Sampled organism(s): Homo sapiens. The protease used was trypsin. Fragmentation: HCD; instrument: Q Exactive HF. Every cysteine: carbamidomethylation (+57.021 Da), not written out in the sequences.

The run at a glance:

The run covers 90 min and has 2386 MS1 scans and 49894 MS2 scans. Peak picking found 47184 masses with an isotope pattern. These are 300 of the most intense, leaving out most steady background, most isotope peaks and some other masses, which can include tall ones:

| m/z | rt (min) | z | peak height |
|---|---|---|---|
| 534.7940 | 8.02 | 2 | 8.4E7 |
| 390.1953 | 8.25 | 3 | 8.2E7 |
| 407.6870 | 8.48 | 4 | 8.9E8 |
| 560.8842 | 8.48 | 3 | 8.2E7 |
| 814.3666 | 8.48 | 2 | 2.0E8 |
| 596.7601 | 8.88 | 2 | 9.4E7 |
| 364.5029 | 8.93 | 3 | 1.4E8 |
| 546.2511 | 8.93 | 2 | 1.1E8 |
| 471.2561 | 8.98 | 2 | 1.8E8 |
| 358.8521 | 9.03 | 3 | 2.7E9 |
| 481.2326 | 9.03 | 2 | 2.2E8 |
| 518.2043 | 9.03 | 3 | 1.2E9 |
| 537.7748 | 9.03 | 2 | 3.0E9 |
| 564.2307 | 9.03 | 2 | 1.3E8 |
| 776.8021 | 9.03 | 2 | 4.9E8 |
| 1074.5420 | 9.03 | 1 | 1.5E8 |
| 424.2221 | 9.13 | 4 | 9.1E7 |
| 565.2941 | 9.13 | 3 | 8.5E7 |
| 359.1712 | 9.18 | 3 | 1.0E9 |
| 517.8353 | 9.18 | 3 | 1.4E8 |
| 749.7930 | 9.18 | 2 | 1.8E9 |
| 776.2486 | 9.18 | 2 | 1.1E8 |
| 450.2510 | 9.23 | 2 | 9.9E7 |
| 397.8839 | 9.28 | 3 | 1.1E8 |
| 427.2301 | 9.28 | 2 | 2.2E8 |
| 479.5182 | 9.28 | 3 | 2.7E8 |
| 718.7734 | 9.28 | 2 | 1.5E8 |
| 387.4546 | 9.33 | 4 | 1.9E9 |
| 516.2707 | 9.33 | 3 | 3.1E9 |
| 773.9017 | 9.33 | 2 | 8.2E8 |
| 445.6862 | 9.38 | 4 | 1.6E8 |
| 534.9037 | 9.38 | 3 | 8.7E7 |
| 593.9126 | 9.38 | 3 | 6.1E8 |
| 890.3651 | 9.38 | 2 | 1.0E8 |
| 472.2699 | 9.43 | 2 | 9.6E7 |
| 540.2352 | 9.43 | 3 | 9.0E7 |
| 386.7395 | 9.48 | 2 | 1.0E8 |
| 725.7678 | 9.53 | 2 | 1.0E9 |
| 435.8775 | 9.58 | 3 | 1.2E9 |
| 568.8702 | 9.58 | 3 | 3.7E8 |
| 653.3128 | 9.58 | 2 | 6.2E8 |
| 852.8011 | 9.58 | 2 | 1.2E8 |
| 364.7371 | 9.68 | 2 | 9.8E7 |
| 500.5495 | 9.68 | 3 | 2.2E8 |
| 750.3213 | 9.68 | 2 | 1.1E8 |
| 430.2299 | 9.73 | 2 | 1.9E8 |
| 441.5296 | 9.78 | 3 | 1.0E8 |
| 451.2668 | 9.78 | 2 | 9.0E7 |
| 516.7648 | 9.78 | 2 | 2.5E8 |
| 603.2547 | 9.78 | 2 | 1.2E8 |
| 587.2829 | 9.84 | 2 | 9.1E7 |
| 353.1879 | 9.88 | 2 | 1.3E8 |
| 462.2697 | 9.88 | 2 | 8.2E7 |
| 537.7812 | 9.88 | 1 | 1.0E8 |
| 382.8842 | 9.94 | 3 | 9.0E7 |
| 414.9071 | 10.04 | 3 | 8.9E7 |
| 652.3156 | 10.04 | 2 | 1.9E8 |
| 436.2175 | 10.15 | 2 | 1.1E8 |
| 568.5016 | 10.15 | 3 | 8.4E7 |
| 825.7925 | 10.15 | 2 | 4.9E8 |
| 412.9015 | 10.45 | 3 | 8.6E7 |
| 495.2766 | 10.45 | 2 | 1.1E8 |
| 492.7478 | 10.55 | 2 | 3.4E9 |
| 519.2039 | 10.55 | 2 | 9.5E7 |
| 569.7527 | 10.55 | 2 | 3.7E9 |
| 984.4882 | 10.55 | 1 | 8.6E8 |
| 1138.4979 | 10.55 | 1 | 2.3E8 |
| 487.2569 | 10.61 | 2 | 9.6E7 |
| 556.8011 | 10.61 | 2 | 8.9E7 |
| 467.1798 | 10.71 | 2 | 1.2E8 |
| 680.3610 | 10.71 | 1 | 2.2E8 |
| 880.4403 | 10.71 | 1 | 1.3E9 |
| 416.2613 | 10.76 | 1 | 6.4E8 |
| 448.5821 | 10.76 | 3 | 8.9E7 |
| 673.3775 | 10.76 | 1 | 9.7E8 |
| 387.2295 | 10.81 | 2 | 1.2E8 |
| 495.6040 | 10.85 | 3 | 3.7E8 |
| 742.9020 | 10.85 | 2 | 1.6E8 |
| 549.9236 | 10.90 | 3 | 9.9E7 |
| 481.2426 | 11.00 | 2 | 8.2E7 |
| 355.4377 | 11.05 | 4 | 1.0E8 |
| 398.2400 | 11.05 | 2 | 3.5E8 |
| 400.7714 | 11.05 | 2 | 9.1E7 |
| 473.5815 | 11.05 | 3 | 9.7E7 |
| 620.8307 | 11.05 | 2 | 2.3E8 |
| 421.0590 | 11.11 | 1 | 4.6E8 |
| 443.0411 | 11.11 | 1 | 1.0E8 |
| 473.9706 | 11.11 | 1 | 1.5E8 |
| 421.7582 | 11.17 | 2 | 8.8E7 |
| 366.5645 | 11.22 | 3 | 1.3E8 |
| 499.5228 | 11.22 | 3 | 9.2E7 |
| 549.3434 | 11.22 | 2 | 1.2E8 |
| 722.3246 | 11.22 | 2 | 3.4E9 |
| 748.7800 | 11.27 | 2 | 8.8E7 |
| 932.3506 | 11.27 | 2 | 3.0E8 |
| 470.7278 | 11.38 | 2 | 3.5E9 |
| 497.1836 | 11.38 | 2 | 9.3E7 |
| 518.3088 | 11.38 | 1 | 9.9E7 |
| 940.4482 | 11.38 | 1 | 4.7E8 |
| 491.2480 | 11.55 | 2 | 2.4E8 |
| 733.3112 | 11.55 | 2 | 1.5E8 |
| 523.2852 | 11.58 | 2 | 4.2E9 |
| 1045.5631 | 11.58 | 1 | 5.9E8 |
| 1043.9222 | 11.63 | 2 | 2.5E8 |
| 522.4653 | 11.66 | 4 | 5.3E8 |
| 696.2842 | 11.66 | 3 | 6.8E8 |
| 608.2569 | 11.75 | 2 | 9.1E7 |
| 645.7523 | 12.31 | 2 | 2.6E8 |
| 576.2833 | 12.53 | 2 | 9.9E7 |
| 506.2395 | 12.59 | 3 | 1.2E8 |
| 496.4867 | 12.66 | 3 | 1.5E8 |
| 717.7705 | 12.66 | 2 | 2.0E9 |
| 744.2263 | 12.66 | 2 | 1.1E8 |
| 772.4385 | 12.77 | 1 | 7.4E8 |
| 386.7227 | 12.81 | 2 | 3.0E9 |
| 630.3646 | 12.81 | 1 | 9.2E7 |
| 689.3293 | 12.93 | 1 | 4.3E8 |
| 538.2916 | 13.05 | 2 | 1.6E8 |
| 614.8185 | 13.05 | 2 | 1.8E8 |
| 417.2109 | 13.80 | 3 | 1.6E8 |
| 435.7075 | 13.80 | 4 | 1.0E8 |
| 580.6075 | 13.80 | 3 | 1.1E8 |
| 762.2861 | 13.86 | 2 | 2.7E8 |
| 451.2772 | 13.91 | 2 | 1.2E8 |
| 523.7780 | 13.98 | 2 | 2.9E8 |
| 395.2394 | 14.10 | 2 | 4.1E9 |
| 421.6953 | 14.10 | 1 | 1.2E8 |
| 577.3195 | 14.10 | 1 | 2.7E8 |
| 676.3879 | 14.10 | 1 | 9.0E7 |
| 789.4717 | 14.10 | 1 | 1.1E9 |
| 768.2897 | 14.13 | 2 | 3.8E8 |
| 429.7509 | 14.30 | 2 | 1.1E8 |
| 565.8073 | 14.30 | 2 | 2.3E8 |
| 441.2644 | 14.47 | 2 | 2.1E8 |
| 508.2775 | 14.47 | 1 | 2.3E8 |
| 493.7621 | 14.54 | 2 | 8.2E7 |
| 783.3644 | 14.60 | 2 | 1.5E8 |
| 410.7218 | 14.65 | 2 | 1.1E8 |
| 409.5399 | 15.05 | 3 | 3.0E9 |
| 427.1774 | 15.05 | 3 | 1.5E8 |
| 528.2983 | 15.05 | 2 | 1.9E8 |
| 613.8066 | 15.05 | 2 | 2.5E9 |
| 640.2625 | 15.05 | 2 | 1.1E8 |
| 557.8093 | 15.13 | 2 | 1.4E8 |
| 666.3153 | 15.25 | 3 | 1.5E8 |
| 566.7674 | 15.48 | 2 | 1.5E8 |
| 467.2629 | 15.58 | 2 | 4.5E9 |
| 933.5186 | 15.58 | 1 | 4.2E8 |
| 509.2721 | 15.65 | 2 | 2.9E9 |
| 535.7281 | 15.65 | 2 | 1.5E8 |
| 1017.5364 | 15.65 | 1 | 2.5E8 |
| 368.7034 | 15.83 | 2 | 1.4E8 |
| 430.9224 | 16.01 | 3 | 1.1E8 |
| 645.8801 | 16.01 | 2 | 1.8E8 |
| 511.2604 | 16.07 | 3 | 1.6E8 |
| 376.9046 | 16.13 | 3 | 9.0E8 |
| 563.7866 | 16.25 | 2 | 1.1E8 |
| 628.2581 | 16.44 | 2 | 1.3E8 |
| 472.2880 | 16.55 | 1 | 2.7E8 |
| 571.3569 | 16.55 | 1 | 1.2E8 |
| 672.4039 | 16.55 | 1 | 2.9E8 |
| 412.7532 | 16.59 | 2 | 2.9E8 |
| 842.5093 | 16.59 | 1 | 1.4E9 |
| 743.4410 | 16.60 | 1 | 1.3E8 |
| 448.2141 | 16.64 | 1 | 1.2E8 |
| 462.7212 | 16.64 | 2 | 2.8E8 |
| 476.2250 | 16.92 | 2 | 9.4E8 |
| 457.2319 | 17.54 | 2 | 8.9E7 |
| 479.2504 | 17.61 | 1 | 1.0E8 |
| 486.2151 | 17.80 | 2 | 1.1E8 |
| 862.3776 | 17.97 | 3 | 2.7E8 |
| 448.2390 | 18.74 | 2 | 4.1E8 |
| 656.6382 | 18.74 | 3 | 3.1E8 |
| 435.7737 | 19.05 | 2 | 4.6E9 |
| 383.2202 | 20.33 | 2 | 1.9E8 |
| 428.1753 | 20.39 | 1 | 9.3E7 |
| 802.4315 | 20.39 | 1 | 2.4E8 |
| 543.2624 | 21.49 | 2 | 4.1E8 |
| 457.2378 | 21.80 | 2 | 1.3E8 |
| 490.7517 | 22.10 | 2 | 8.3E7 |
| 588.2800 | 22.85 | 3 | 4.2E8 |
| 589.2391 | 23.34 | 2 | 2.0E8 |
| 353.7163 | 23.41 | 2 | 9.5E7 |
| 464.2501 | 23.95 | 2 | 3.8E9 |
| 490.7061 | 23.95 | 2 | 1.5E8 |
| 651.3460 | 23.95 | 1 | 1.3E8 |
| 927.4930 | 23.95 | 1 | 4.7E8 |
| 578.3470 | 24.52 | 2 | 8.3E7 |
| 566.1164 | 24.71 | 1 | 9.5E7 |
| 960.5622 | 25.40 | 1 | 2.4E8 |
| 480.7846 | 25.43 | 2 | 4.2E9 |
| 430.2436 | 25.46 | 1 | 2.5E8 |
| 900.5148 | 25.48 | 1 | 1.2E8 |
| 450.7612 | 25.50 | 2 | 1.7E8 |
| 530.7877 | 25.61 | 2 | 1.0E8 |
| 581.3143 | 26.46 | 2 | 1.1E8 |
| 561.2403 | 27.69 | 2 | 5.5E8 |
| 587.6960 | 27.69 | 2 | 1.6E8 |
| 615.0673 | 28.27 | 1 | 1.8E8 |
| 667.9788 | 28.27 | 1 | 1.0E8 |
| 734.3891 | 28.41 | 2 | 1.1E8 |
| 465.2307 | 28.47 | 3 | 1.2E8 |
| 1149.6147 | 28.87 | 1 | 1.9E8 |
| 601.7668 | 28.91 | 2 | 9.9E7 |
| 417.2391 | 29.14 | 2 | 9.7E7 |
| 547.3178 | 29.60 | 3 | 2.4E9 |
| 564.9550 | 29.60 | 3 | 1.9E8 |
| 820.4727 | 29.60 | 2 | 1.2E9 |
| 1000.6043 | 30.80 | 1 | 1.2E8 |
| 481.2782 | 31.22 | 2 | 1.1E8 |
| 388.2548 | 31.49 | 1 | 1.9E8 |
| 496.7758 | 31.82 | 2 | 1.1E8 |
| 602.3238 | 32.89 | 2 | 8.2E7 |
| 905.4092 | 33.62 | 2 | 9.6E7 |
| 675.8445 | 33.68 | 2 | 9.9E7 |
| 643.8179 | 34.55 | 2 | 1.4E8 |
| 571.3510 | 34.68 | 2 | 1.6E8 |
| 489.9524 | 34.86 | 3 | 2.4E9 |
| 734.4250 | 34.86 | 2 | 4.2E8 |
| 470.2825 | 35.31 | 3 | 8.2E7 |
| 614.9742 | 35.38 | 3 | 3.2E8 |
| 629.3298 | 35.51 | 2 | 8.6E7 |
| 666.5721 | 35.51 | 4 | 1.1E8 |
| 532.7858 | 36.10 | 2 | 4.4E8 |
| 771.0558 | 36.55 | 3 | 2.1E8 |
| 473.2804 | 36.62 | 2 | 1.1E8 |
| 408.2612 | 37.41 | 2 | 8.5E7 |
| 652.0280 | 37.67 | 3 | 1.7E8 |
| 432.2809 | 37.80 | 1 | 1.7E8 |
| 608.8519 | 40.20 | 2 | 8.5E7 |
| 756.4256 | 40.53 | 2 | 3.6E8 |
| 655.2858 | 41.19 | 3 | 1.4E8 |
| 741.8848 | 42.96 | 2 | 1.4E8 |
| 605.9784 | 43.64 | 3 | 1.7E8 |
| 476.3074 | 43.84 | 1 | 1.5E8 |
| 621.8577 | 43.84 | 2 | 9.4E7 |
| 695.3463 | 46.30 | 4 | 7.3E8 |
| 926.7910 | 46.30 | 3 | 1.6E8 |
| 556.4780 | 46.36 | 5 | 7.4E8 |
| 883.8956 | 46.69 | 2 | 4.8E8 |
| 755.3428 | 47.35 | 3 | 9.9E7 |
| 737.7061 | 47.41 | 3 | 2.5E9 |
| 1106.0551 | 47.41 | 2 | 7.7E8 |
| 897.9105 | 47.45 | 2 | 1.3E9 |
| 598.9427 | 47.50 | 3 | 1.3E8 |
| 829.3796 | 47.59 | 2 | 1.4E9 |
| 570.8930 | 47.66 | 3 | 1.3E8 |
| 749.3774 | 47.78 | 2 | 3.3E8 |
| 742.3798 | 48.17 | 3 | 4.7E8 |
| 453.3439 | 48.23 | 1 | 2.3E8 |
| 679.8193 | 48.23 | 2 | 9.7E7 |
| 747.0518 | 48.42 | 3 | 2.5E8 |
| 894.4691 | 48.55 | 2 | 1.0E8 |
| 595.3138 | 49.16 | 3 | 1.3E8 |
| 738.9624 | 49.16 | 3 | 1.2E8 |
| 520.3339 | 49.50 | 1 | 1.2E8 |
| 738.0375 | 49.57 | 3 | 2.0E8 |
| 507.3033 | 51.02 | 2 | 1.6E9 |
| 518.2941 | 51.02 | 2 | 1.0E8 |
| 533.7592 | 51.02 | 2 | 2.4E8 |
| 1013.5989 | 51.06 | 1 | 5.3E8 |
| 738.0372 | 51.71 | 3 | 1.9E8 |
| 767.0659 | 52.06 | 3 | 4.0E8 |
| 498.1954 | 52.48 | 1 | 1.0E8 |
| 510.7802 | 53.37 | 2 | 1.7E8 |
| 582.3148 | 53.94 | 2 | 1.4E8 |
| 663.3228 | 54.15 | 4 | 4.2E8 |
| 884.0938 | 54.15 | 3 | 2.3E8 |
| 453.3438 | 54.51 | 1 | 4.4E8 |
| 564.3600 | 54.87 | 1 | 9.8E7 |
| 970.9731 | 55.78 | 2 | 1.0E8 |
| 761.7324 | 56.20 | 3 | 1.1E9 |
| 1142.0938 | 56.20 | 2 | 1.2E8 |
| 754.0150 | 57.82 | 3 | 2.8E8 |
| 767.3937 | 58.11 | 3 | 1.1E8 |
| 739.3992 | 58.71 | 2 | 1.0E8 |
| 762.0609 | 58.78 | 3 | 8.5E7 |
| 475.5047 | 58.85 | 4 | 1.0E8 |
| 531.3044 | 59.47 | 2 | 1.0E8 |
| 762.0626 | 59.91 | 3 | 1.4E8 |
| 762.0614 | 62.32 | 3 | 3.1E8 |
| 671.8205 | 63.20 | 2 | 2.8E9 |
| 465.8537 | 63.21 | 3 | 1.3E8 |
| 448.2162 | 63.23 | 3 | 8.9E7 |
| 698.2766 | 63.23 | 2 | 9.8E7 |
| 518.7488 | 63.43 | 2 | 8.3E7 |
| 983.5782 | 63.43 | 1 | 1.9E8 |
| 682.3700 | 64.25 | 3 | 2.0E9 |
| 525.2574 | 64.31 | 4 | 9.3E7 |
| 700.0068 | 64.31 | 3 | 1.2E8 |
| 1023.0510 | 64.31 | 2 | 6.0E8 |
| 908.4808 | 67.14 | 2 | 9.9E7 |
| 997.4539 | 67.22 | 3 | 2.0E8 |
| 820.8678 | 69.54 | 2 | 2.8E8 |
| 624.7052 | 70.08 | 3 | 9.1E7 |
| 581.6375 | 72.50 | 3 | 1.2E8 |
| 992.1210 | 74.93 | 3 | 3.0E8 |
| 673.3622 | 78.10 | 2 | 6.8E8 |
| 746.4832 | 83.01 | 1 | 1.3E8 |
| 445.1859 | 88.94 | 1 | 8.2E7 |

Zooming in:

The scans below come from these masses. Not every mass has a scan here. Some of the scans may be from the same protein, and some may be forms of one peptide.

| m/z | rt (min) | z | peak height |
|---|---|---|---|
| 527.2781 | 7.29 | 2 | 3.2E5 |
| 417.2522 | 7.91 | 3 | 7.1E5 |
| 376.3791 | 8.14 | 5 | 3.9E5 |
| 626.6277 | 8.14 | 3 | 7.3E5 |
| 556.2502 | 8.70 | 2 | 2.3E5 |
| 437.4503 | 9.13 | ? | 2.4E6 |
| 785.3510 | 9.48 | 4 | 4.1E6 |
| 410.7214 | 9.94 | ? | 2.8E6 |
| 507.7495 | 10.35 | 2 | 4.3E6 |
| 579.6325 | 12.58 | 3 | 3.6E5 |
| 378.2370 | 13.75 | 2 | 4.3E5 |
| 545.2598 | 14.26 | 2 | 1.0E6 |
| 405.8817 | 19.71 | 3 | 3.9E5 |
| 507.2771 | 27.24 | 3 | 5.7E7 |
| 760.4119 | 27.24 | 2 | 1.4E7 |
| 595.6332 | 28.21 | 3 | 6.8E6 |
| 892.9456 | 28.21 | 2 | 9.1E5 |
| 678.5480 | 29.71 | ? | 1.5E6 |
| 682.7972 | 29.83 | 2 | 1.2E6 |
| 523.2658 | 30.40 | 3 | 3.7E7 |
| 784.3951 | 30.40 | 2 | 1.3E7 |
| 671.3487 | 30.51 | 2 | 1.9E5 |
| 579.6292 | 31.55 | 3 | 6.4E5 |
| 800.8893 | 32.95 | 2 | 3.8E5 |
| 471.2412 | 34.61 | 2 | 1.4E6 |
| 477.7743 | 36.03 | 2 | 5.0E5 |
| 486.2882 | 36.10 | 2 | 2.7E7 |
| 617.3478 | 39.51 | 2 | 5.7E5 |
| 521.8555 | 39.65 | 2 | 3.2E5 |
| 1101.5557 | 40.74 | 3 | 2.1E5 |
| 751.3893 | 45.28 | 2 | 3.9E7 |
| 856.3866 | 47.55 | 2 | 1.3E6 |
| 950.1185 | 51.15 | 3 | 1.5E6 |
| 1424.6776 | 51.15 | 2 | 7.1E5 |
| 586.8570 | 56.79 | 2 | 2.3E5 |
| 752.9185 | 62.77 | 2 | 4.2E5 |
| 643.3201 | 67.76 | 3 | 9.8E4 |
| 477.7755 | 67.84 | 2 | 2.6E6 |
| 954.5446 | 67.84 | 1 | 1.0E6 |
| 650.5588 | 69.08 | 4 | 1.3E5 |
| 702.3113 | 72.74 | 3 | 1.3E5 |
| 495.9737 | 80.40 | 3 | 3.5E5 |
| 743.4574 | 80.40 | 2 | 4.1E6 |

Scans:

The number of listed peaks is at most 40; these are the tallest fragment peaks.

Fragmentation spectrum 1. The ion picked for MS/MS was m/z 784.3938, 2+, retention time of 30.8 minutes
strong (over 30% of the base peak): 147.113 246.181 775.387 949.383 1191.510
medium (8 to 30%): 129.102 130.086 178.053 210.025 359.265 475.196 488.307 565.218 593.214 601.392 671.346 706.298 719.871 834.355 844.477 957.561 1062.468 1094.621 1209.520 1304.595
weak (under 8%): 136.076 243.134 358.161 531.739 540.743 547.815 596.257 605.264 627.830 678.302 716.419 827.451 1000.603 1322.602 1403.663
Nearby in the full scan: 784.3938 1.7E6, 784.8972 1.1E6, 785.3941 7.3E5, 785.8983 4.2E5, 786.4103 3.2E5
Peak labels: 147.113 y1, 246.181 y2, 359.265 y3, 488.307 y4, 601.392 y5, 716.419 y6, 844.477 y7, 957.561 y8, 1094.621 y9, 547.815 y9^2+, 627.830 y10^2+, 671.346 y11^2+, 719.871 y12^2+, 540.743 b9^2+, 1209.520 b10, 605.264 b10^2+, 1322.602 b11, 129.102 y1-18, 130.086 y1-17, 827.451 y7-17, 593.214 b5-18, 706.298 b6-18, 834.355 b7-18, 949.383 b8-18, 475.196 b8-18^2+, 1062.468 b9-18, 531.739 b9-18^2+, 1191.510 b10-18, 596.257 b10-18^2+, 1304.595 b11-18, 1403.663 b12-18, 775.387 precursor-18^2+, 243.134 LE internal, 358.161 DLE internal
Top candidate: EPSCHLQDLELVK
Estimated confidence: near certain
Protein: NACHT, LRR and PYD domains-containing protein 5 (NLRP5, P59047)

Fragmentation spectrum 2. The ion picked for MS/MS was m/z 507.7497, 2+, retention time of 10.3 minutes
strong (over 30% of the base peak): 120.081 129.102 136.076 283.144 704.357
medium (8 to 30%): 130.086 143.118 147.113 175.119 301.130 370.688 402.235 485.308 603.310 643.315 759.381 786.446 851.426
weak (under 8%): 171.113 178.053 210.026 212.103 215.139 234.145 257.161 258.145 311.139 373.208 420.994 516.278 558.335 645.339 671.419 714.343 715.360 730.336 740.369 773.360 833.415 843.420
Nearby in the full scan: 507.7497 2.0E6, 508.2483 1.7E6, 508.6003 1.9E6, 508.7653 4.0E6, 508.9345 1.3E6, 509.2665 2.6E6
Peak labels: 147.113 y1, 234.145 y2, 402.235 y4, 516.278 y5, 603.310 y6, 704.357 y7, 851.426 y8, 311.139 b2, 129.102 y1-18, 130.086 y1-17, 833.415 y8-18, 283.144 a2, 212.103 NP internal, 120.081 imm(F), 136.076 imm(Y)
Top candidate: YFTSNPASK
Estimated confidence: near certain
Protein: Presenilin-associated rhomboid-like protein, mitochondrial (PARL, Q9H300)

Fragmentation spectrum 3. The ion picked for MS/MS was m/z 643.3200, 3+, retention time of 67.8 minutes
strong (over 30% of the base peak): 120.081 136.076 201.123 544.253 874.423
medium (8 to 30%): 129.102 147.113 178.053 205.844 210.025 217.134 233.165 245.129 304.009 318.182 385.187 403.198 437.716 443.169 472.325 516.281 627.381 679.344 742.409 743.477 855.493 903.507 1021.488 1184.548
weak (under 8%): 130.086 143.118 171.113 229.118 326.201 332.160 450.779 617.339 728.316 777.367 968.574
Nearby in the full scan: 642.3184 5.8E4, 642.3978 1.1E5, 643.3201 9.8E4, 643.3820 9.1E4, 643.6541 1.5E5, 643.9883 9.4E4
Peak labels: 147.113 y1, 617.339 y5, 777.367 y6, 874.423 y7, 437.716 y7^2+, 1021.488 y8, 1184.548 y9, 229.118 b2, 129.102 y1-18, 130.086 y1-17, 201.123 a2, 217.134 PF-28 internal, 245.129 PF internal, 332.160 PFS internal, 403.198 PFSA internal, 516.281 PFSAI internal, 679.344 PFSAIY internal, 728.316 PCYAHV internal, 120.081 imm(F), 136.076 imm(Y)
Top candidate: DIPFSAIYFPCYAHVK
Estimated confidence: very likely
Protein: Electrogenic aspartate/glutamate antiporter SLC25A13, mitochondrial (SLC25A13, Q9UJS0)

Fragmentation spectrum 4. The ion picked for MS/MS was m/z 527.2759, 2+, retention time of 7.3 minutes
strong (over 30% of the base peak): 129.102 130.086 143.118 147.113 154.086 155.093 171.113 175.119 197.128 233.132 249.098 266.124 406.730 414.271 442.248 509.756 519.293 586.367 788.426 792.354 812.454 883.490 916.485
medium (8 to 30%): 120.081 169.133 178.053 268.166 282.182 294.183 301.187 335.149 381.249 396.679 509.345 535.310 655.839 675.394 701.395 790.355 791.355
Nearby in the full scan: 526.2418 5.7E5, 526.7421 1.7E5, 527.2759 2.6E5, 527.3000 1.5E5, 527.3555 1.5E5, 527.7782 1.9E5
Peak labels: 175.119 y1, 586.367 y6, 701.395 y7, 788.426 y8, 916.485 y9, 266.124 b2, 249.098 b2-17, 335.149 b3-18
Top candidate: HQSN[+0.9840]GAVIAR
Estimated confidence: near certain
Protein: Phosphatidylinositol-3,5-bisphosphate 3-phosphatase MTMR3 (MTMR3, Q13615)

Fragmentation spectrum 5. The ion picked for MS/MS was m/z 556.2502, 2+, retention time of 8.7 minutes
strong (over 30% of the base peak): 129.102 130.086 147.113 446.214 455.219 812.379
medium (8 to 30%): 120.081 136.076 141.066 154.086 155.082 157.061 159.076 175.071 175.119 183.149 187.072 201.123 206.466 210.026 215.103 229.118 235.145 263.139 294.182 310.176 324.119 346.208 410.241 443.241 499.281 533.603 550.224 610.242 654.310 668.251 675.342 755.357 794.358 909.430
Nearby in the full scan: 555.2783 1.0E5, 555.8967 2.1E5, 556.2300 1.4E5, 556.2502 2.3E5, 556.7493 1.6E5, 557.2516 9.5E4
Peak labels: 147.113 y1, 310.176 y2, 654.310 y6, 755.357 y7, 812.379 y8, 909.430 y9, 455.219 y9^2+, 129.102 y1-18, 130.086 y1-17, 446.214 y9-18^2+, 175.071 a2, 141.066 GT-18 internal, 155.082 PG internal, 159.076 GT internal, 187.072 GE internal, 136.076 imm(Y)
Top candidate: SDPGTSGEAYK
Estimated confidence: near certain
Protein: Presenilin-associated rhomboid-like protein, mitochondrial (PARL, Q9H300)

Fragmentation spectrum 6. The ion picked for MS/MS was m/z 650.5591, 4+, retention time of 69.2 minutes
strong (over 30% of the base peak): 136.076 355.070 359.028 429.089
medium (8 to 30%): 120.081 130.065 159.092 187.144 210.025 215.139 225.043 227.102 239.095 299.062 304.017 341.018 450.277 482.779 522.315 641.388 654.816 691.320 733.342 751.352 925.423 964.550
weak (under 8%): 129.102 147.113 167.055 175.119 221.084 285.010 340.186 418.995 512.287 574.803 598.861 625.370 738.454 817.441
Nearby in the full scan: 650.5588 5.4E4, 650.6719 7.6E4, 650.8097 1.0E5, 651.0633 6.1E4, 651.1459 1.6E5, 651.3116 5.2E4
Peak labels: 175.119 y1, 522.315 y4, 817.441 y7, 574.803 y10^2+, 654.816 y11^2+, 215.139 b2, 187.144 a2, 120.081 imm(F), 159.092 imm(W)
Top candidate: TLIEEQWEDFCSMLGTHPHLR
Estimated confidence: very likely
Protein: NACHT, LRR and PYD domains-containing protein 5 (NLRP5, P59047)

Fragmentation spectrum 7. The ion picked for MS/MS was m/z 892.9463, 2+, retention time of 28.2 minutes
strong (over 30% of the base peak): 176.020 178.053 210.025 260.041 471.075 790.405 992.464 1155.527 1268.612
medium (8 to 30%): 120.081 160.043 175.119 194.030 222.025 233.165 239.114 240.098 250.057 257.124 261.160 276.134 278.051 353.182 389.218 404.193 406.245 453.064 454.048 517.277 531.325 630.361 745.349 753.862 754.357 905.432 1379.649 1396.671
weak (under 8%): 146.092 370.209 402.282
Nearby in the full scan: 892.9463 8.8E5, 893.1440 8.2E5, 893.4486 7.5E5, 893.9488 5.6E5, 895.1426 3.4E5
Peak labels: 175.119 y1, 402.282 y3, 531.325 y4, 790.405 y7, 905.432 y8, 992.464 y9, 1155.527 y10, 1268.612 y11, 1396.671 y12, 261.160 b2, 389.218 b3, 517.277 b4, 630.361 b5, 1379.649 y12-17, 753.862 y13-18^2+, 754.357 y13-17^2+, 233.165 a2, 257.124 QQ internal, 276.134 FQ internal, 370.209 QQI internal, 404.193 FQQ internal, 120.081 imm(F)
Top candidate: LFQQIYSDGSDEVKR
Estimated confidence: near certain
Protein: Protein SGT1 homolog (SUGT1, Q9Y2Z0)

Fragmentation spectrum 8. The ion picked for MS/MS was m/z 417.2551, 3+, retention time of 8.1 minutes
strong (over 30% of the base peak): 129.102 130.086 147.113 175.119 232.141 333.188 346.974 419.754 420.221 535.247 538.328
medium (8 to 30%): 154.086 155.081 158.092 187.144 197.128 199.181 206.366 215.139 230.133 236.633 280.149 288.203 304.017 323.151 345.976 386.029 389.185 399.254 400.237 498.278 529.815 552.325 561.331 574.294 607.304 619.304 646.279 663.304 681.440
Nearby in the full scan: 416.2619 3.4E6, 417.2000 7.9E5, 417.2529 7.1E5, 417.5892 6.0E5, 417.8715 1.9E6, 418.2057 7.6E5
Peak labels: 147.113 y1, 681.440 y6, 498.278 b4, 419.754 b7^2+, 552.325 b10^2+, 129.102 y1-18, 130.086 y1-17, 333.188 b6-17^2+
Top candidate: RLNNAIRPPAK
Estimated confidence: very likely
Protein: Phosphatidylinositol-3,5-bisphosphate 3-phosphatase MTMR3 (MTMR3, Q13615)
Another precursor seems to contribute: MKELSQDSTGR/3 at m/z 417.87, with 175.119 y1, 232.141 y2, 389.185 b3, 420.221 y4, 535.247 y5, 663.304 y6

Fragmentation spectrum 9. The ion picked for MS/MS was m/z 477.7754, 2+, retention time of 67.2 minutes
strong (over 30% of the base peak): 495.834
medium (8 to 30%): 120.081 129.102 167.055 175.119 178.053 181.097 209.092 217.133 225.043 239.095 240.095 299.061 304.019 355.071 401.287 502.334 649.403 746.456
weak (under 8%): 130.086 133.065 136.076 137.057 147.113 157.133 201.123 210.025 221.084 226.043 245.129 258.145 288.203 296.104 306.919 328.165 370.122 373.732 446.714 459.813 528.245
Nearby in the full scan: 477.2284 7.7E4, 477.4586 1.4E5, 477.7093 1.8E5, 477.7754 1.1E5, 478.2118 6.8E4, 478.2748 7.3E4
Peak labels: 175.119 y1, 288.203 y2, 401.287 y3, 502.334 y4, 649.403 y5, 746.456 y6, 373.732 y6^2+, 209.092 b2, 181.097 a2, 120.081 imm(F)
Top candidate: [-17.0265]-QPPFTLIR
Estimated confidence: near certain
Protein: NACHT, LRR and PYD domains-containing protein 5 (NLRP5, P59047)

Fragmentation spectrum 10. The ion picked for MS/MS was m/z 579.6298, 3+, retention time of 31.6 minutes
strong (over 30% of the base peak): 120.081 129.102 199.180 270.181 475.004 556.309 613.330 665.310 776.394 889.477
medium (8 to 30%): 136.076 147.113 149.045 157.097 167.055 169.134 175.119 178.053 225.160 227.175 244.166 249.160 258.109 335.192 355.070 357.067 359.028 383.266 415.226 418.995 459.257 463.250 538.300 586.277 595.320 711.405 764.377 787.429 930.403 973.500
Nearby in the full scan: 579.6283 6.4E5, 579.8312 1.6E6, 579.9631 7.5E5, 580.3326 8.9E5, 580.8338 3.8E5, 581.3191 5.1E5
Peak labels: 147.113 y1, 335.192 y3, 463.250 y5, 665.310 y7, 764.377 y8, 711.405 b7, 973.500 b9, 129.102 y1-18, 120.081 imm(F)
Top candidate: SGPVKLEFDVSDGATSK
Estimated confidence: very likely
Protein: Transforming acidic coiled-coil-containing protein 3 (TACC3, Q9Y6A5)

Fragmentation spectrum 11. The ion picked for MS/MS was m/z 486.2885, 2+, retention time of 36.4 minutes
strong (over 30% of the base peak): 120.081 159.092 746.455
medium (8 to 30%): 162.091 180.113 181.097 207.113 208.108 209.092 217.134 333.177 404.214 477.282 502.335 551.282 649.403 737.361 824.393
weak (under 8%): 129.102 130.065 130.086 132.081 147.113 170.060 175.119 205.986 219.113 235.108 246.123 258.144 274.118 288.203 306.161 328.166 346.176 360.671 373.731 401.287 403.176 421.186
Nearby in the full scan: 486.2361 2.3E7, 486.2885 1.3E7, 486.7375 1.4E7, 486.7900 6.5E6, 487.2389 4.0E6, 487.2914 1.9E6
Compared with scan 9, this peptide measures about 17.03 Da heavier. Shared peaks include scan 9's y1, y2, y3, y4, y5, y6 and y6^2+.
Peak labels: 175.119 y1, 288.203 y2, 401.287 y3, 502.335 y4, 649.403 y5, 746.455 y6, 373.731 y6^2+, 208.108 b2-18, 209.092 b2-17, 477.282 precursor-18^2+, 328.166 PFT-18 internal, 346.176 PFT internal, 120.081 imm(F)
Top candidate: QPPFTLIR
Estimated confidence: near certain
Protein: NACHT, LRR and PYD domains-containing protein 5 (NLRP5, P59047)

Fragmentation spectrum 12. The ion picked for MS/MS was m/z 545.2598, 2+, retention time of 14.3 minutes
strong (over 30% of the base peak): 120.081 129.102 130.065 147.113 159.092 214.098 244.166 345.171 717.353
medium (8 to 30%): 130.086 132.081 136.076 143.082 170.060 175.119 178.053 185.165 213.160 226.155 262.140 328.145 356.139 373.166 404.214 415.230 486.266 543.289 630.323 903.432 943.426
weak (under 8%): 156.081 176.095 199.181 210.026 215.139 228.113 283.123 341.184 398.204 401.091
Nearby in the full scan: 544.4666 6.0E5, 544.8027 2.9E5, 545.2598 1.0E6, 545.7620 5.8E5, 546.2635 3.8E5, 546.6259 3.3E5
Peak labels: 147.113 y1, 244.166 y2, 415.230 y4, 486.266 y5, 543.289 y6, 630.323 y7, 717.353 y8, 903.432 y9, 373.166 b2, 129.102 y1-18, 130.086 y1-17, 226.155 y2-18, 341.184 y3-17, 398.204 y4-17, 345.171 a2, 159.092 imm(W)
Top candidate: WWSSGAGNPK
Estimated confidence: near certain
Protein: Acyl-CoA dehydrogenase family member 11 (ACAD11, Q709F0)

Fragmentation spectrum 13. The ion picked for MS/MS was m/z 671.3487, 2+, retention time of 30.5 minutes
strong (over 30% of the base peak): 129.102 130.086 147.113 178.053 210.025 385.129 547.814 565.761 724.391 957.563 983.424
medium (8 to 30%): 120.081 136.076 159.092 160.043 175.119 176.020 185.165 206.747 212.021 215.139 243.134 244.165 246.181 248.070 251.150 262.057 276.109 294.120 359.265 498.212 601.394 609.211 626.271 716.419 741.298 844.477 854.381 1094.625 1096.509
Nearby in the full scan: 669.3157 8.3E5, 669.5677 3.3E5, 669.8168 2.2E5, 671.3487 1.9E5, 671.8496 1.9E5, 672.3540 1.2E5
Against scan 1, this peptide measures about 226.09 Da lighter. Recurring here: that scan's y2, y3, y5, y6, y7, y8, y9 and y9^2+. Shifted by that mass: scan 1's b10 to 983.424 (b8 here), b11 to 1096.509 (b9 here).
Peak labels: 147.113 y1, 246.181 y2, 359.265 y3, 601.394 y5, 716.419 y6, 844.477 y7, 957.563 y8, 1094.625 y9, 547.814 y9^2+, 248.070 b2, 385.129 b3, 498.212 b4, 626.271 b5, 741.298 b6, 854.381 b7, 983.424 b8, 1096.509 b9, 129.102 y1-18, 130.086 y1-17, 215.139 LE-28 internal, 243.134 LE internal, 251.150 HL internal
Top candidate: SCHLQDLELVK
Estimated confidence: near certain
Protein: NACHT, LRR and PYD domains-containing protein 5 (NLRP5, P59047)

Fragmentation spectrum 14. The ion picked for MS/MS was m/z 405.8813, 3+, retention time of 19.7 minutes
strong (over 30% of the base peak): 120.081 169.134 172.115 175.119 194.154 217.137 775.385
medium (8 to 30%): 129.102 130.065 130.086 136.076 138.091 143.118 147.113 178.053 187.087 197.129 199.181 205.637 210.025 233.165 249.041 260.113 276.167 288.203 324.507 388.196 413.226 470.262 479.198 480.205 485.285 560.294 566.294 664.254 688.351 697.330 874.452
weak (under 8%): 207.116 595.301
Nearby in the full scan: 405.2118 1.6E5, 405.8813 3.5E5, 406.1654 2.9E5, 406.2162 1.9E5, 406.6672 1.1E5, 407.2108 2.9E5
Peak labels: 175.119 y1, 276.167 y2, 413.226 y3, 207.116 y3^2+, 560.294 y4, 688.351 y6, 775.385 y7, 388.196 y7^2+, 874.452 y8, 324.507 y9^3+, 217.137 a2, 169.134 PV-28 internal, 197.129 PV internal, 120.081 imm(F)
Top candidate: MLPVSGAFHTR
Estimated confidence: near certain
Protein: Malonyl-CoA-acyl carrier protein transacylase, mitochondrial (MCAT, Q8IVS2)

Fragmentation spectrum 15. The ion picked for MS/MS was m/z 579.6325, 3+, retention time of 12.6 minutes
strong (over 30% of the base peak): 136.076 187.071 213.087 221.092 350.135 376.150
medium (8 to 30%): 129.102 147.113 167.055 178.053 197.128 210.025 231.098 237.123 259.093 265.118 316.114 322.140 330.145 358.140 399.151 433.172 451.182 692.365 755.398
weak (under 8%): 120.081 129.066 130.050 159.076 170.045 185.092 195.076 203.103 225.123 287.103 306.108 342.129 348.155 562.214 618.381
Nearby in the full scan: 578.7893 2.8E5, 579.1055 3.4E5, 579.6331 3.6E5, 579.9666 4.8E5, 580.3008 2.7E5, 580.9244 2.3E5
Peak labels: 147.113 y1, 618.381 y5, 692.365 y12^2+, 225.123 b2, 129.102 y1-18, 197.128 a2
Top candidate: [-17.0265]-QIESGHQQEVETLKK
Estimated confidence: very likely
Protein: Phosphatidylinositol-3,5-bisphosphate 3-phosphatase MTMR3 (MTMR3, Q13615)

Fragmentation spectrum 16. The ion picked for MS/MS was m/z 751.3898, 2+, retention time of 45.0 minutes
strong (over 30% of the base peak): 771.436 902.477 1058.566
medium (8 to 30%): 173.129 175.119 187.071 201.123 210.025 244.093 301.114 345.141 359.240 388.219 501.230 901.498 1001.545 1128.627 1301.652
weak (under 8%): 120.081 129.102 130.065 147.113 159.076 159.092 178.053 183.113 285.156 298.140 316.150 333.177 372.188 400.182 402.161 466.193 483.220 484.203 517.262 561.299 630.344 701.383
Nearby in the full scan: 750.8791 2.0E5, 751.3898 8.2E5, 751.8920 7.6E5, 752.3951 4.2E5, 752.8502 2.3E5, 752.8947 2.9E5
Peak labels: 175.119 y1, 359.240 y3, 561.299 y5, 771.436 y7, 902.477 y8, 1001.545 y9, 1058.566 y10, 1301.652 y12, 201.123 b2, 316.150 b3, 501.230 b5, 183.113 b2-18, 298.140 b3-18, 483.220 b5-18, 484.203 b5-17, 173.129 a2, 159.076 DA-28 internal, 187.071 DA internal, 244.093 DQ internal, 285.156 QGV internal, 301.114 DQG internal, 345.141 TDQ internal, 400.182 DQGV internal, 402.161 TDQG internal
Top candidate: VTDQGVMPLSDALR
Estimated confidence: near certain
Protein: NACHT, LRR and PYD domains-containing protein 5 (NLRP5, P59047)

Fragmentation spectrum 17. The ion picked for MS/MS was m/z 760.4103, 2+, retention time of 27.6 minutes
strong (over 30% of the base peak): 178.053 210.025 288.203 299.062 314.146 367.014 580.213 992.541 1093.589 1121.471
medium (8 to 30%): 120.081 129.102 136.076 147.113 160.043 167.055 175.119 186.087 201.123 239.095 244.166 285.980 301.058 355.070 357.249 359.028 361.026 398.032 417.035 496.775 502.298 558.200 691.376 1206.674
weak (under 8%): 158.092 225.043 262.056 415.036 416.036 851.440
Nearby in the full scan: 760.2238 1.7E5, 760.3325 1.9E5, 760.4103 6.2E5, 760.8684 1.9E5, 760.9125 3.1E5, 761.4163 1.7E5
Peak labels: 175.119 y1, 992.541 y8, 496.775 y8^2+, 1093.589 y9, 1206.674 y10, 186.087 b2, 314.146 b3, 158.092 a2
Top candidate: NAQITPGVQHLWR
Estimated confidence: very likely
Protein: NACHT, LRR and PYD domains-containing protein 5 (NLRP5, P59047)

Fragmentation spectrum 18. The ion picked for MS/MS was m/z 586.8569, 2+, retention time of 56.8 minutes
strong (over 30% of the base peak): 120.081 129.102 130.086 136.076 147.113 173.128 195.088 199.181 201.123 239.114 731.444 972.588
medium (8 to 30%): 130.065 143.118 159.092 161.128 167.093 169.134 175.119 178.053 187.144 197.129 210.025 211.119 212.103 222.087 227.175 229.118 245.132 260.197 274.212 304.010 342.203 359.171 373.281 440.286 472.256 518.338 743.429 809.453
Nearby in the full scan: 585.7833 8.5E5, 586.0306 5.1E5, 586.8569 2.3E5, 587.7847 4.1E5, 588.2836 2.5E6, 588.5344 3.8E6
Peak labels: 147.113 y1, 260.197 y2, 373.281 y3, 731.444 y6, 972.588 y9, 201.123 b2, 129.102 y1-18, 130.086 y1-17, 173.128 a2, 359.171 PNF internal, 472.256 IPNF internal, 120.081 imm(F)
Top candidate: TVAGIPNFILK
Estimated confidence: near certain
Protein: Focadhesin (FOCAD, Q5VW36)

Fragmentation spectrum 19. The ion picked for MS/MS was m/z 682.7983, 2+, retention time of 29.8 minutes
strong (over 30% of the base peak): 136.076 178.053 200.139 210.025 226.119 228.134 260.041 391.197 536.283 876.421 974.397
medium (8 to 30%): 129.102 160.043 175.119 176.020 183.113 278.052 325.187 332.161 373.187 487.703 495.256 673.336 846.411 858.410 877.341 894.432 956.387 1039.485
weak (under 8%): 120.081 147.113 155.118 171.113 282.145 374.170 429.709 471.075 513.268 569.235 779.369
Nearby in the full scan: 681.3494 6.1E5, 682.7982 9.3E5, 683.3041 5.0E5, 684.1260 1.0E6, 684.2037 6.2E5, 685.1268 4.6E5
Peak labels: 175.119 y1, 536.283 y4, 877.341 y7, 974.397 y8, 487.703 y8^2+, 569.235 y9^2+, 228.134 b2, 391.197 b3, 779.369 y7-98, 876.421 y8-98, 956.387 y8-18, 1039.485 y9-98, 373.187 b3-18, 374.170 b3-17, 200.139 a2, 136.076 imm(Y)
Top candidate: NLYPSSS[+79.9663]PYTR
Estimated confidence: likely
Also possible: NLYPSS[+79.9663]SPYTR - long shot
Protein: Protein SGT1 homolog (SUGT1, Q9Y2Z0)

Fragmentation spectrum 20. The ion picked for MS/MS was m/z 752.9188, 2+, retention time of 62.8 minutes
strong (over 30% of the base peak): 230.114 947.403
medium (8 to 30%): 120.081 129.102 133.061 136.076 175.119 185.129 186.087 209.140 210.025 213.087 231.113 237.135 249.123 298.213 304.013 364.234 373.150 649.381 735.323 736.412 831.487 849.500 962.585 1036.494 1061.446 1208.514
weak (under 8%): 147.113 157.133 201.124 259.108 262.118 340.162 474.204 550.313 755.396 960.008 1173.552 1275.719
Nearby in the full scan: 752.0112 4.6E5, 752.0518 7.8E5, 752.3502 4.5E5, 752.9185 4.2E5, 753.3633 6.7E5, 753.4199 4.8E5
Peak labels: 133.061 y1, 230.114 y2, 364.234 b3, 550.313 b4, 649.381 b5, 736.412 b6, 849.500 b7, 962.585 b8, 1275.719 b11, 213.087 y2-17, 340.162 y3-18, 831.487 b7-18
Top candidate: LLHWVSLLGQQPN
Estimated confidence: near certain
Protein: NACHT, LRR and PYD domains-containing protein 5 (NLRP5, P59047)

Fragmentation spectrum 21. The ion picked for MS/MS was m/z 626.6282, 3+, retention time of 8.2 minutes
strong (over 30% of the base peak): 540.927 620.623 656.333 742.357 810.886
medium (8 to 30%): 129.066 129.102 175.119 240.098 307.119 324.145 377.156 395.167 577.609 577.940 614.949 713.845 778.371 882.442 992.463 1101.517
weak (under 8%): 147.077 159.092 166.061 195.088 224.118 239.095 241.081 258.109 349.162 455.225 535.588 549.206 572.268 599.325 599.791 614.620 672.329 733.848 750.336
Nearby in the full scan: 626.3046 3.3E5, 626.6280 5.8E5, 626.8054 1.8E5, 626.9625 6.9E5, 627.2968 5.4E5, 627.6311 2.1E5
Peak labels: 175.119 y1, 599.325 y5, 882.442 y8, 599.791 y10^2+, 656.333 y11^2+, 713.845 y12^2+, 742.357 y13^2+, 810.886 y14^2+, 540.927 y14^3+, 258.109 b2, 395.167 b3, 733.848 y13-17^2+, 240.098 b2-18, 241.081 b2-17, 377.156 b3-18, 549.206 b5-18, 620.623 precursor-18^3+, 195.088 HG internal
Top candidate: EQHGDLCRPGEHVTSR
Estimated confidence: near certain
Protein: Phosphatidylinositol-3,5-bisphosphate 3-phosphatase MTMR3 (MTMR3, Q13615)

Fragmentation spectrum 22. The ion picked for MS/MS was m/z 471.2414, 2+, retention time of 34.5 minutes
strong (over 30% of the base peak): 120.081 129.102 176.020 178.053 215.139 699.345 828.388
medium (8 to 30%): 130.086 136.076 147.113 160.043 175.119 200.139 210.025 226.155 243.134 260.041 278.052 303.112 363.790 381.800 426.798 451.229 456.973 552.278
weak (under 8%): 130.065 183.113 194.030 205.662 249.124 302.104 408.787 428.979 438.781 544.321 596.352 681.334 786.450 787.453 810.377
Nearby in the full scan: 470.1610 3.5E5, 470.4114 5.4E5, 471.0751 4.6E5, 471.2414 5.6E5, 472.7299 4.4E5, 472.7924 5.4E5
Peak labels: 175.119 y1, 451.229 y3, 552.278 y4, 699.345 y5, 828.388 y6, 243.134 b2, 681.334 y5-18, 810.377 y6-18, 215.139 a2, 249.124 FT internal, 120.081 imm(F)
Top candidate: IEFTFER
Estimated confidence: near certain
Protein: AP-1 complex subunit gamma-1 (AP1G1, O43747)

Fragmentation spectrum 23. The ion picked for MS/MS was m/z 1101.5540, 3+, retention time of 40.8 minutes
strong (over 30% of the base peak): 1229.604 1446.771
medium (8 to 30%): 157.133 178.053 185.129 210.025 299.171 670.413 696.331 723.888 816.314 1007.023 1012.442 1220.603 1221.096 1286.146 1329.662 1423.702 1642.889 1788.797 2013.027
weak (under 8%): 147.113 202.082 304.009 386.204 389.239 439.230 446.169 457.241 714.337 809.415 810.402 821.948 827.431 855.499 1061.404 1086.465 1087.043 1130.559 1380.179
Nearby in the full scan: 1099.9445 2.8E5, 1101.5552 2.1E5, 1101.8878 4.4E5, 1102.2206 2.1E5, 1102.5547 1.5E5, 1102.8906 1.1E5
Peak labels: 147.113 y1, 389.239 y3, 670.413 y6, 855.499 y8, 1446.771 y13, 723.888 y13^2+, 1642.889 y15, 821.948 y15^2+, 2013.027 y19, 1007.023 y19^2+, 1087.043 y20^2+, 1229.604 y23^2+, 1286.146 y24^2+, 1329.662 y25^2+, 1380.179 y26^2+, 1423.702 y27^2+, 185.129 b2, 299.171 b3, 386.204 b4, 457.241 b5, 1130.559 b12, 1220.603 y23-18^2+, 1221.096 y23-17^2+, 439.230 b5-18, 714.337 b8-18, 827.431 b9-18, 157.133 a2, 202.082 NS internal, 446.169 PTSC internal
Top candidate: ALNSASTSLPTSCPGSEPVPTHQQGQPALELK
Estimated confidence: near certain
Protein: Transforming acidic coiled-coil-containing protein 3 (TACC3, Q9Y6A5)

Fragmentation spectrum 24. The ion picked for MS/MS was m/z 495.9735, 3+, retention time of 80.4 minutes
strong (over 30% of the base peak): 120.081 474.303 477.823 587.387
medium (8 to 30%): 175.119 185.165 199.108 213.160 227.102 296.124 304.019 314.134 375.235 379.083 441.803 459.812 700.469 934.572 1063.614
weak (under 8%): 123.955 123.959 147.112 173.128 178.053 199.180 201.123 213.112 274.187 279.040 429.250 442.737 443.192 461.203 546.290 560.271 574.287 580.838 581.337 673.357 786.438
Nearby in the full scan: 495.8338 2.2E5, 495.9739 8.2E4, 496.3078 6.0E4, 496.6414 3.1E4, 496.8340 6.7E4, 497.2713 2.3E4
Peak labels: 175.119 y1, 274.187 y2, 375.235 y3, 474.303 y4, 587.387 y5, 700.469 y6, 934.572 y8, 1063.614 y9, 580.838 y10^2+, 213.160 b2, 786.438 b7, 185.165 a2, 173.128 VT-28 internal, 199.108 PE-28 internal, 201.123 VT internal, 227.102 PE internal, 296.124 PES-18 internal, 314.134 PES internal, 461.203 PESF internal, 574.287 PESFL internal, 120.081 imm(F), 581.337 y10^2+ 13C
Top candidate: VLLPESFLIVTVR
Estimated confidence: near certain
Protein: NACHT, LRR and PYD domains-containing protein 5 (NLRP5, P59047)

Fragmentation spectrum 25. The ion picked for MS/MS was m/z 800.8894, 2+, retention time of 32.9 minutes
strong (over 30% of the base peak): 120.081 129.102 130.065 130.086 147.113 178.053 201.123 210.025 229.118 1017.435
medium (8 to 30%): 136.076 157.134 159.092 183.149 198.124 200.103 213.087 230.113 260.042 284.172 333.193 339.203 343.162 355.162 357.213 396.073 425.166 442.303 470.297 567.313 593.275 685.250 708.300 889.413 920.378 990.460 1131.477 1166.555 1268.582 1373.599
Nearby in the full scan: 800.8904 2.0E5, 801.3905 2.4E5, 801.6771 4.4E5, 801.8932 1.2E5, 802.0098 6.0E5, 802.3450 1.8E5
Peak labels: 147.113 y1, 333.193 y2, 593.275 y4, 708.300 y5, 920.378 y7, 1017.435 y8, 1131.477 y9, 1373.599 y11, 357.213 b3, 470.297 b4, 1268.582 b11, 129.102 y1-18, 130.086 y1-17, 339.203 b3-18, 567.313 b5-17, 442.303 a4, 425.166 PPDD internal, 685.250 PPDDME internal, 159.092 imm(W)
Top candidate: KVEINPPDDMEWK
Estimated confidence: near certain
Protein: Protein SGT1 homolog (SUGT1, Q9Y2Z0)

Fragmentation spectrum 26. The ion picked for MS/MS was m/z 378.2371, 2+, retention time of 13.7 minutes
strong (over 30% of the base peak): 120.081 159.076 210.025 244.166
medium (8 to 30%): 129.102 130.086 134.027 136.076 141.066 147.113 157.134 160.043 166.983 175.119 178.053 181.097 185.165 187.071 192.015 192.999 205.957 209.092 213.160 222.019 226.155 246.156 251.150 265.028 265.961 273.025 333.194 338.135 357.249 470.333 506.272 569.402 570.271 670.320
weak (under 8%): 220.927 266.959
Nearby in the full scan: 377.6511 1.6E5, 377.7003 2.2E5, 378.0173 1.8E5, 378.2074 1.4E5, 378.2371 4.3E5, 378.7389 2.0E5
Peak labels: 147.113 y1, 244.166 y2, 357.249 y3, 470.333 y4, 569.402 y5, 187.071 b2, 129.102 y1-18, 130.086 y1-17, 226.155 y2-18, 159.076 a2
Top candidate: GEVIIPK
Estimated confidence: near certain
Protein: N-acetyllactosaminide beta-1,3-N-acetylglucosaminyltransferase 2 (B3GNT2, Q9NY97)

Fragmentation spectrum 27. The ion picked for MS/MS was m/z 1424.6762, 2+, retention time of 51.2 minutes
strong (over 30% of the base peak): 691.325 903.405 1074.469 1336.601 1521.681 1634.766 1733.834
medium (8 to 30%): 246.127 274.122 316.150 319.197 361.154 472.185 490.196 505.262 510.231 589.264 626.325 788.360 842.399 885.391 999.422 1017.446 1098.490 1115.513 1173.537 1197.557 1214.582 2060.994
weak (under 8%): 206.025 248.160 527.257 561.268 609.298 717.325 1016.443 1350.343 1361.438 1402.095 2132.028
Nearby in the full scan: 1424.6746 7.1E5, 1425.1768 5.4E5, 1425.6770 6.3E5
Peak labels: 248.160 y2, 319.197 y3, 505.262 y5, 691.325 y7, 903.405 y9, 1017.446 y10, 1074.469 y11, 1173.537 y12, 1336.601 y13, 1521.681 y15, 1634.766 y16, 1733.834 y17, 2060.994 y20, 2132.028 y21, 274.122 b2, 361.154 b3, 490.196 b4, 589.264 b5, 717.325 b6, 788.360 b7, 1016.443 b9, 1115.513 b10, 1214.582 b11, 472.185 b4-18, 999.422 b9-17, 1098.490 b10-17, 1197.557 b11-17, 246.127 a2, 561.268 a5, 316.150 SEV internal
Top candidate: CISEVQANNVVLGQYVGNPDGEGEATK
Estimated confidence: near certain
Protein: Glucose-6-phosphate 1-dehydrogenase (G6PD, P11413)

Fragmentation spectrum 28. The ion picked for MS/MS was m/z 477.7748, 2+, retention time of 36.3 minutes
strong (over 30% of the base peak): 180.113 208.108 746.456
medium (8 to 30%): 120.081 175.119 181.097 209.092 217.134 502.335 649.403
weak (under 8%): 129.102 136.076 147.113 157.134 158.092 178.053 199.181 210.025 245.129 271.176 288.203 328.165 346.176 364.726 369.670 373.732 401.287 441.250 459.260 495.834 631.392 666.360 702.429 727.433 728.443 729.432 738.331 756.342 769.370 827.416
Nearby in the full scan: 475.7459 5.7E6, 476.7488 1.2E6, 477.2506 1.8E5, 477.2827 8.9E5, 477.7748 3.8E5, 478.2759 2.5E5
The same precursor as scan 9, but 31 min earlier. Shared peaks include that scan's b2, y1, y2, y3, y4, y5, y6 and y6^2+.
Peak labels: 175.119 y1, 288.203 y2, 401.287 y3, 502.335 y4, 649.403 y5, 746.456 y6, 373.732 y6^2+, 209.092 b2, 158.092 y1-17, 271.176 y2-17, 631.392 y5-18, 728.443 y6-18, 729.432 y6-17, 364.726 y6-18^2+, 181.097 a2, 217.134 PF-28 internal, 245.129 PF internal, 328.165 PFT-18 internal, 346.176 PFT internal, 459.260 PFTL internal, 120.081 imm(F)
Top candidate: [-17.0265]-QPPFTLIR
Estimated confidence: near certain
Protein: NACHT, LRR and PYD domains-containing protein 5 (NLRP5, P59047)

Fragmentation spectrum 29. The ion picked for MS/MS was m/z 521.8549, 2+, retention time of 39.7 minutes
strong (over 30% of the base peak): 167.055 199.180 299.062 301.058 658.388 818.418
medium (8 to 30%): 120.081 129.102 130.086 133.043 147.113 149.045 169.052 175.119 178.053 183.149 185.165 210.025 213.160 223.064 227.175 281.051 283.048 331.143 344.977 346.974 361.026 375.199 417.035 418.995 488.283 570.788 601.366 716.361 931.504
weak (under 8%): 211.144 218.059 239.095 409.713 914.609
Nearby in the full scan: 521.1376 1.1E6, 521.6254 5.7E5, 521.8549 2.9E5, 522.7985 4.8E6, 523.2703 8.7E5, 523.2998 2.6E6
Peak labels: 147.113 y1, 914.609 y8, 129.102 y1-18, 130.086 y1-17, 120.081 imm(F)
Top candidate: KPFLLLAIK
Estimated confidence: very likely
Protein: N-acetyllactosaminide beta-1,3-N-acetylglucosaminyltransferase 2 (B3GNT2, Q9NY97)

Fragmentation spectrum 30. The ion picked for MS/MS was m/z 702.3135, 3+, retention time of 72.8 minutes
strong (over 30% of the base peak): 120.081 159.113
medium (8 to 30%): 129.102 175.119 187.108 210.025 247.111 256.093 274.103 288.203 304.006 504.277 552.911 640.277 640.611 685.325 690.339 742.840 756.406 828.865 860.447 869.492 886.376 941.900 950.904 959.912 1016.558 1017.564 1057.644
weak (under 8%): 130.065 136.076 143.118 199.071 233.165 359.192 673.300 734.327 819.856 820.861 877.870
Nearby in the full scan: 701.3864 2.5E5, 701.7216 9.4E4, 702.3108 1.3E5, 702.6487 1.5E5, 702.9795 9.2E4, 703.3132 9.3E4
Peak labels: 175.119 y1, 288.203 y2, 504.277 y4, 690.339 y6, 860.447 y8, 742.840 y13^2+, 828.865 y15^2+, 886.376 y16^2+, 959.912 y17^2+, 640.277 y17^3+, 673.300 y18^3+, 187.108 b2, 734.327 y13-17^2+, 819.856 y15-18^2+, 877.870 y16-17^2+, 950.904 y17-18^2+, 159.113 a2, 256.093 GES-18 internal, 274.103 GES internal, 120.081 imm(F), 640.611 y17^3+ 13C
Top candidate: SVFDGDDLMVQGLGESELR with a potassium ion in place of a proton (+37.956 Da); the site is not settled
Estimated confidence: very likely
Protein: NACHT, LRR and PYD domains-containing protein 5 (NLRP5, P59047)

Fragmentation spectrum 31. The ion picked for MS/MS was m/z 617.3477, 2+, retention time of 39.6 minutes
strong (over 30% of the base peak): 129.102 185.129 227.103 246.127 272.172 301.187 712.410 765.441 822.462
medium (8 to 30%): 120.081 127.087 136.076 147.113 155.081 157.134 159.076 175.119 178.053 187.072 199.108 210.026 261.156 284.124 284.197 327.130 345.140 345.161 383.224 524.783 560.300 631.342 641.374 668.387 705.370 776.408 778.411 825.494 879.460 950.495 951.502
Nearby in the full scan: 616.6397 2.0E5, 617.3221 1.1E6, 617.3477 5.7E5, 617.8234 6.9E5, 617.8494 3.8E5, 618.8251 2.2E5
Peak labels: 147.113 y1, 261.156 y2, 560.300 y5, 631.342 y6, 778.411 y7, 879.460 y8, 950.495 y9, 185.129 b2, 284.197 b3, 129.102 y1-18, 157.134 a2, 120.081 imm(F)
Top candidate: LAVATFAGIENK
Estimated confidence: near certain
Protein: Electrogenic aspartate/glutamate antiporter SLC25A13, mitochondrial (SLC25A13, Q9UJS0)
Another precursor seems to contribute: AGGPEGPPWLPR/2 at m/z 617.32, with 175.119 y1, 272.172 y2, 668.387 y5, 765.441 y6, 822.462 y7, 951.502 y8

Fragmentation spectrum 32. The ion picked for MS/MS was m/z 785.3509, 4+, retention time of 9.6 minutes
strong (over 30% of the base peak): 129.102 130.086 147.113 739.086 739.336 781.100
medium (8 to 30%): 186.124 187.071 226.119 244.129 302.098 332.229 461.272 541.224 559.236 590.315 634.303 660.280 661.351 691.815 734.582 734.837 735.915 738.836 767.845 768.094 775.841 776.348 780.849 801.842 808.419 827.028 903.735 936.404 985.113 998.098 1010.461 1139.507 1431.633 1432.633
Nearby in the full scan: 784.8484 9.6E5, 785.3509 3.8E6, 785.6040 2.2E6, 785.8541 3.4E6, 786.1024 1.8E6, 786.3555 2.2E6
Peak labels: none made
Top candidate: unknown

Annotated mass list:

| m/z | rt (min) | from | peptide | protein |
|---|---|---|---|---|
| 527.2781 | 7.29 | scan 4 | HQSN[+0.9840]GAVIAR | MTMR3 |
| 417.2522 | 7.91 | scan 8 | RLNNAIRPPAK | MTMR3 |
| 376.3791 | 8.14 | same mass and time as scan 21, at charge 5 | EQHGDLCRPGEHVTSR | MTMR3 |
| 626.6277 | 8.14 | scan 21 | EQHGDLCRPGEHVTSR | MTMR3 |
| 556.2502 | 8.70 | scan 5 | SDPGTSGEAYK | PARL |
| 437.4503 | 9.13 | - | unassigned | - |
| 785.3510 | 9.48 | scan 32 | unassigned | - |
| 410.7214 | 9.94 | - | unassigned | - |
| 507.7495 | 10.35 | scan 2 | YFTSNPASK | PARL |
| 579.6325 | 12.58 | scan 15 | [-17.0265]-QIESGHQQEVETLKK | MTMR3 |
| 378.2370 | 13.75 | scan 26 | GEVIIPK | B3GNT2 |
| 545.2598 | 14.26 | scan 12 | WWSSGAGNPK | ACAD11 |
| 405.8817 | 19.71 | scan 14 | MLPVSGAFHTR | MCAT |
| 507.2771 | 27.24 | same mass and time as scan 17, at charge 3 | NAQITPGVQHLWR | NLRP5 |
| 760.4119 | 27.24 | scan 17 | NAQITPGVQHLWR | NLRP5 |
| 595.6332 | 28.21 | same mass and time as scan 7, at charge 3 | LFQQIYSDGSDEVKR | SUGT1 |
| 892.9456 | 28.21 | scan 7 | LFQQIYSDGSDEVKR | SUGT1 |
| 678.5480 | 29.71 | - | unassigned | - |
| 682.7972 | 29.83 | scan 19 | NLYPSSS[+79.9663]PYTR (site uncertain) | SUGT1 |
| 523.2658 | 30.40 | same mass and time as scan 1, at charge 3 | EPSCHLQDLELVK | NLRP5 |
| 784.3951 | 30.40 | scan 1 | EPSCHLQDLELVK | NLRP5 |
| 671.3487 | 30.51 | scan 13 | SCHLQDLELVK | NLRP5 |
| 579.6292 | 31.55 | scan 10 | SGPVKLEFDVSDGATSK | TACC3 |
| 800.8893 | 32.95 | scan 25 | KVEINPPDDMEWK | SUGT1 |
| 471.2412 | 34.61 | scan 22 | IEFTFER | AP1G1 |
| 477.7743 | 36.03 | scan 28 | [-17.0265]-QPPFTLIR | NLRP5 |
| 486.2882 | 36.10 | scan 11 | QPPFTLIR | NLRP5 |
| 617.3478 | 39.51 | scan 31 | LAVATFAGIENK | SLC25A13 |
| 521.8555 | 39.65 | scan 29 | KPFLLLAIK | B3GNT2 |
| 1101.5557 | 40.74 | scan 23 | ALNSASTSLPTSCPGSEPVPTHQQGQPALELK | TACC3 |
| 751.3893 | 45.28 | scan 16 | VTDQGVMPLSDALR | NLRP5 |
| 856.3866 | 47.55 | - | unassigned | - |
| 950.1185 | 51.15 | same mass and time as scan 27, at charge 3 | CISEVQANNVVLGQYVGNPDGEGEATK | G6PD |
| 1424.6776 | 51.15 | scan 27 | CISEVQANNVVLGQYVGNPDGEGEATK | G6PD |
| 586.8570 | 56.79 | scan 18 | TVAGIPNFILK | FOCAD |
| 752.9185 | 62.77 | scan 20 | LLHWVSLLGQQPN | NLRP5 |
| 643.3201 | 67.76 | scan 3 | DIPFSAIYFPCYAHVK | SLC25A13 |
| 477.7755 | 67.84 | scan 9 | [-17.0265]-QPPFTLIR | NLRP5 |
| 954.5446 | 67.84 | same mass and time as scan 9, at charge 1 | [-17.0265]-QPPFTLIR | NLRP5 |
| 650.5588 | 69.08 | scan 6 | TLIEEQWEDFCSMLGTHPHLR | NLRP5 |
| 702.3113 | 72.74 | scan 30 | SVFDGDDLMVQGLGESELR, carrying a potassium ion in place of a proton (+37.956 Da) at an undetermined site | NLRP5 |
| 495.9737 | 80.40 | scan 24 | VLLPESFLIVTVR | NLRP5 |
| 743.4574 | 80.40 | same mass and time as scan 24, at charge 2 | VLLPESFLIVTVR | NLRP5 |

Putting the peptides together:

- Scans 1, 6, 9, 11, 13, 16, 17, 20, 24, 28 and 30: 9 peptides of NACHT, LRR and PYD domains-containing protein 5 (NLRP5, P59047). These scans cover residues 385-392, 398-410, 544-562, 665-677, 764-784, 819-831, 906-919 and 1034-1046 of its 1200 residues.
- Scans 2 and 5: 2 peptides of Presenilin-associated rhomboid-like protein, mitochondrial (PARL, Q9H300). These scans cover residues 65-75 and 195-203 of its 379 residues.
- Scans 3 and 31: 2 peptides of Electrogenic aspartate/glutamate antiporter SLC25A13, mitochondrial (SLC25A13, Q9UJS0). These scans cover residues 493-508 and 642-653 of its 675 residues.
- Scans 4, 8, 15 and 21: 4 peptides of Phosphatidylinositol-3,5-bisphosphate 3-phosphatase MTMR3 (MTMR3, Q13615). These scans cover residues 113-123, 145-160, 225-234 and 1033-1047 of its 1198 residues.
- Scans 7, 19 and 25: 3 peptides of Protein SGT1 homolog (SUGT1, Q9Y2Z0). These scans cover residues 275-285, 312-326 and 351-363 of its 365 residues.
- Scans 10 and 23: 2 peptides of Transforming acidic coiled-coil-containing protein 3 (TACC3, Q9Y6A5). These scans cover residues 333-349 and 490-521 of its 838 residues.
- Scans 26 and 29: 2 peptides of N-acetyllactosaminide beta-1,3-N-acetylglucosaminyltransferase 2 (B3GNT2, Q9NY97). These scans cover residues 39-45 and 141-149 of its 397 residues.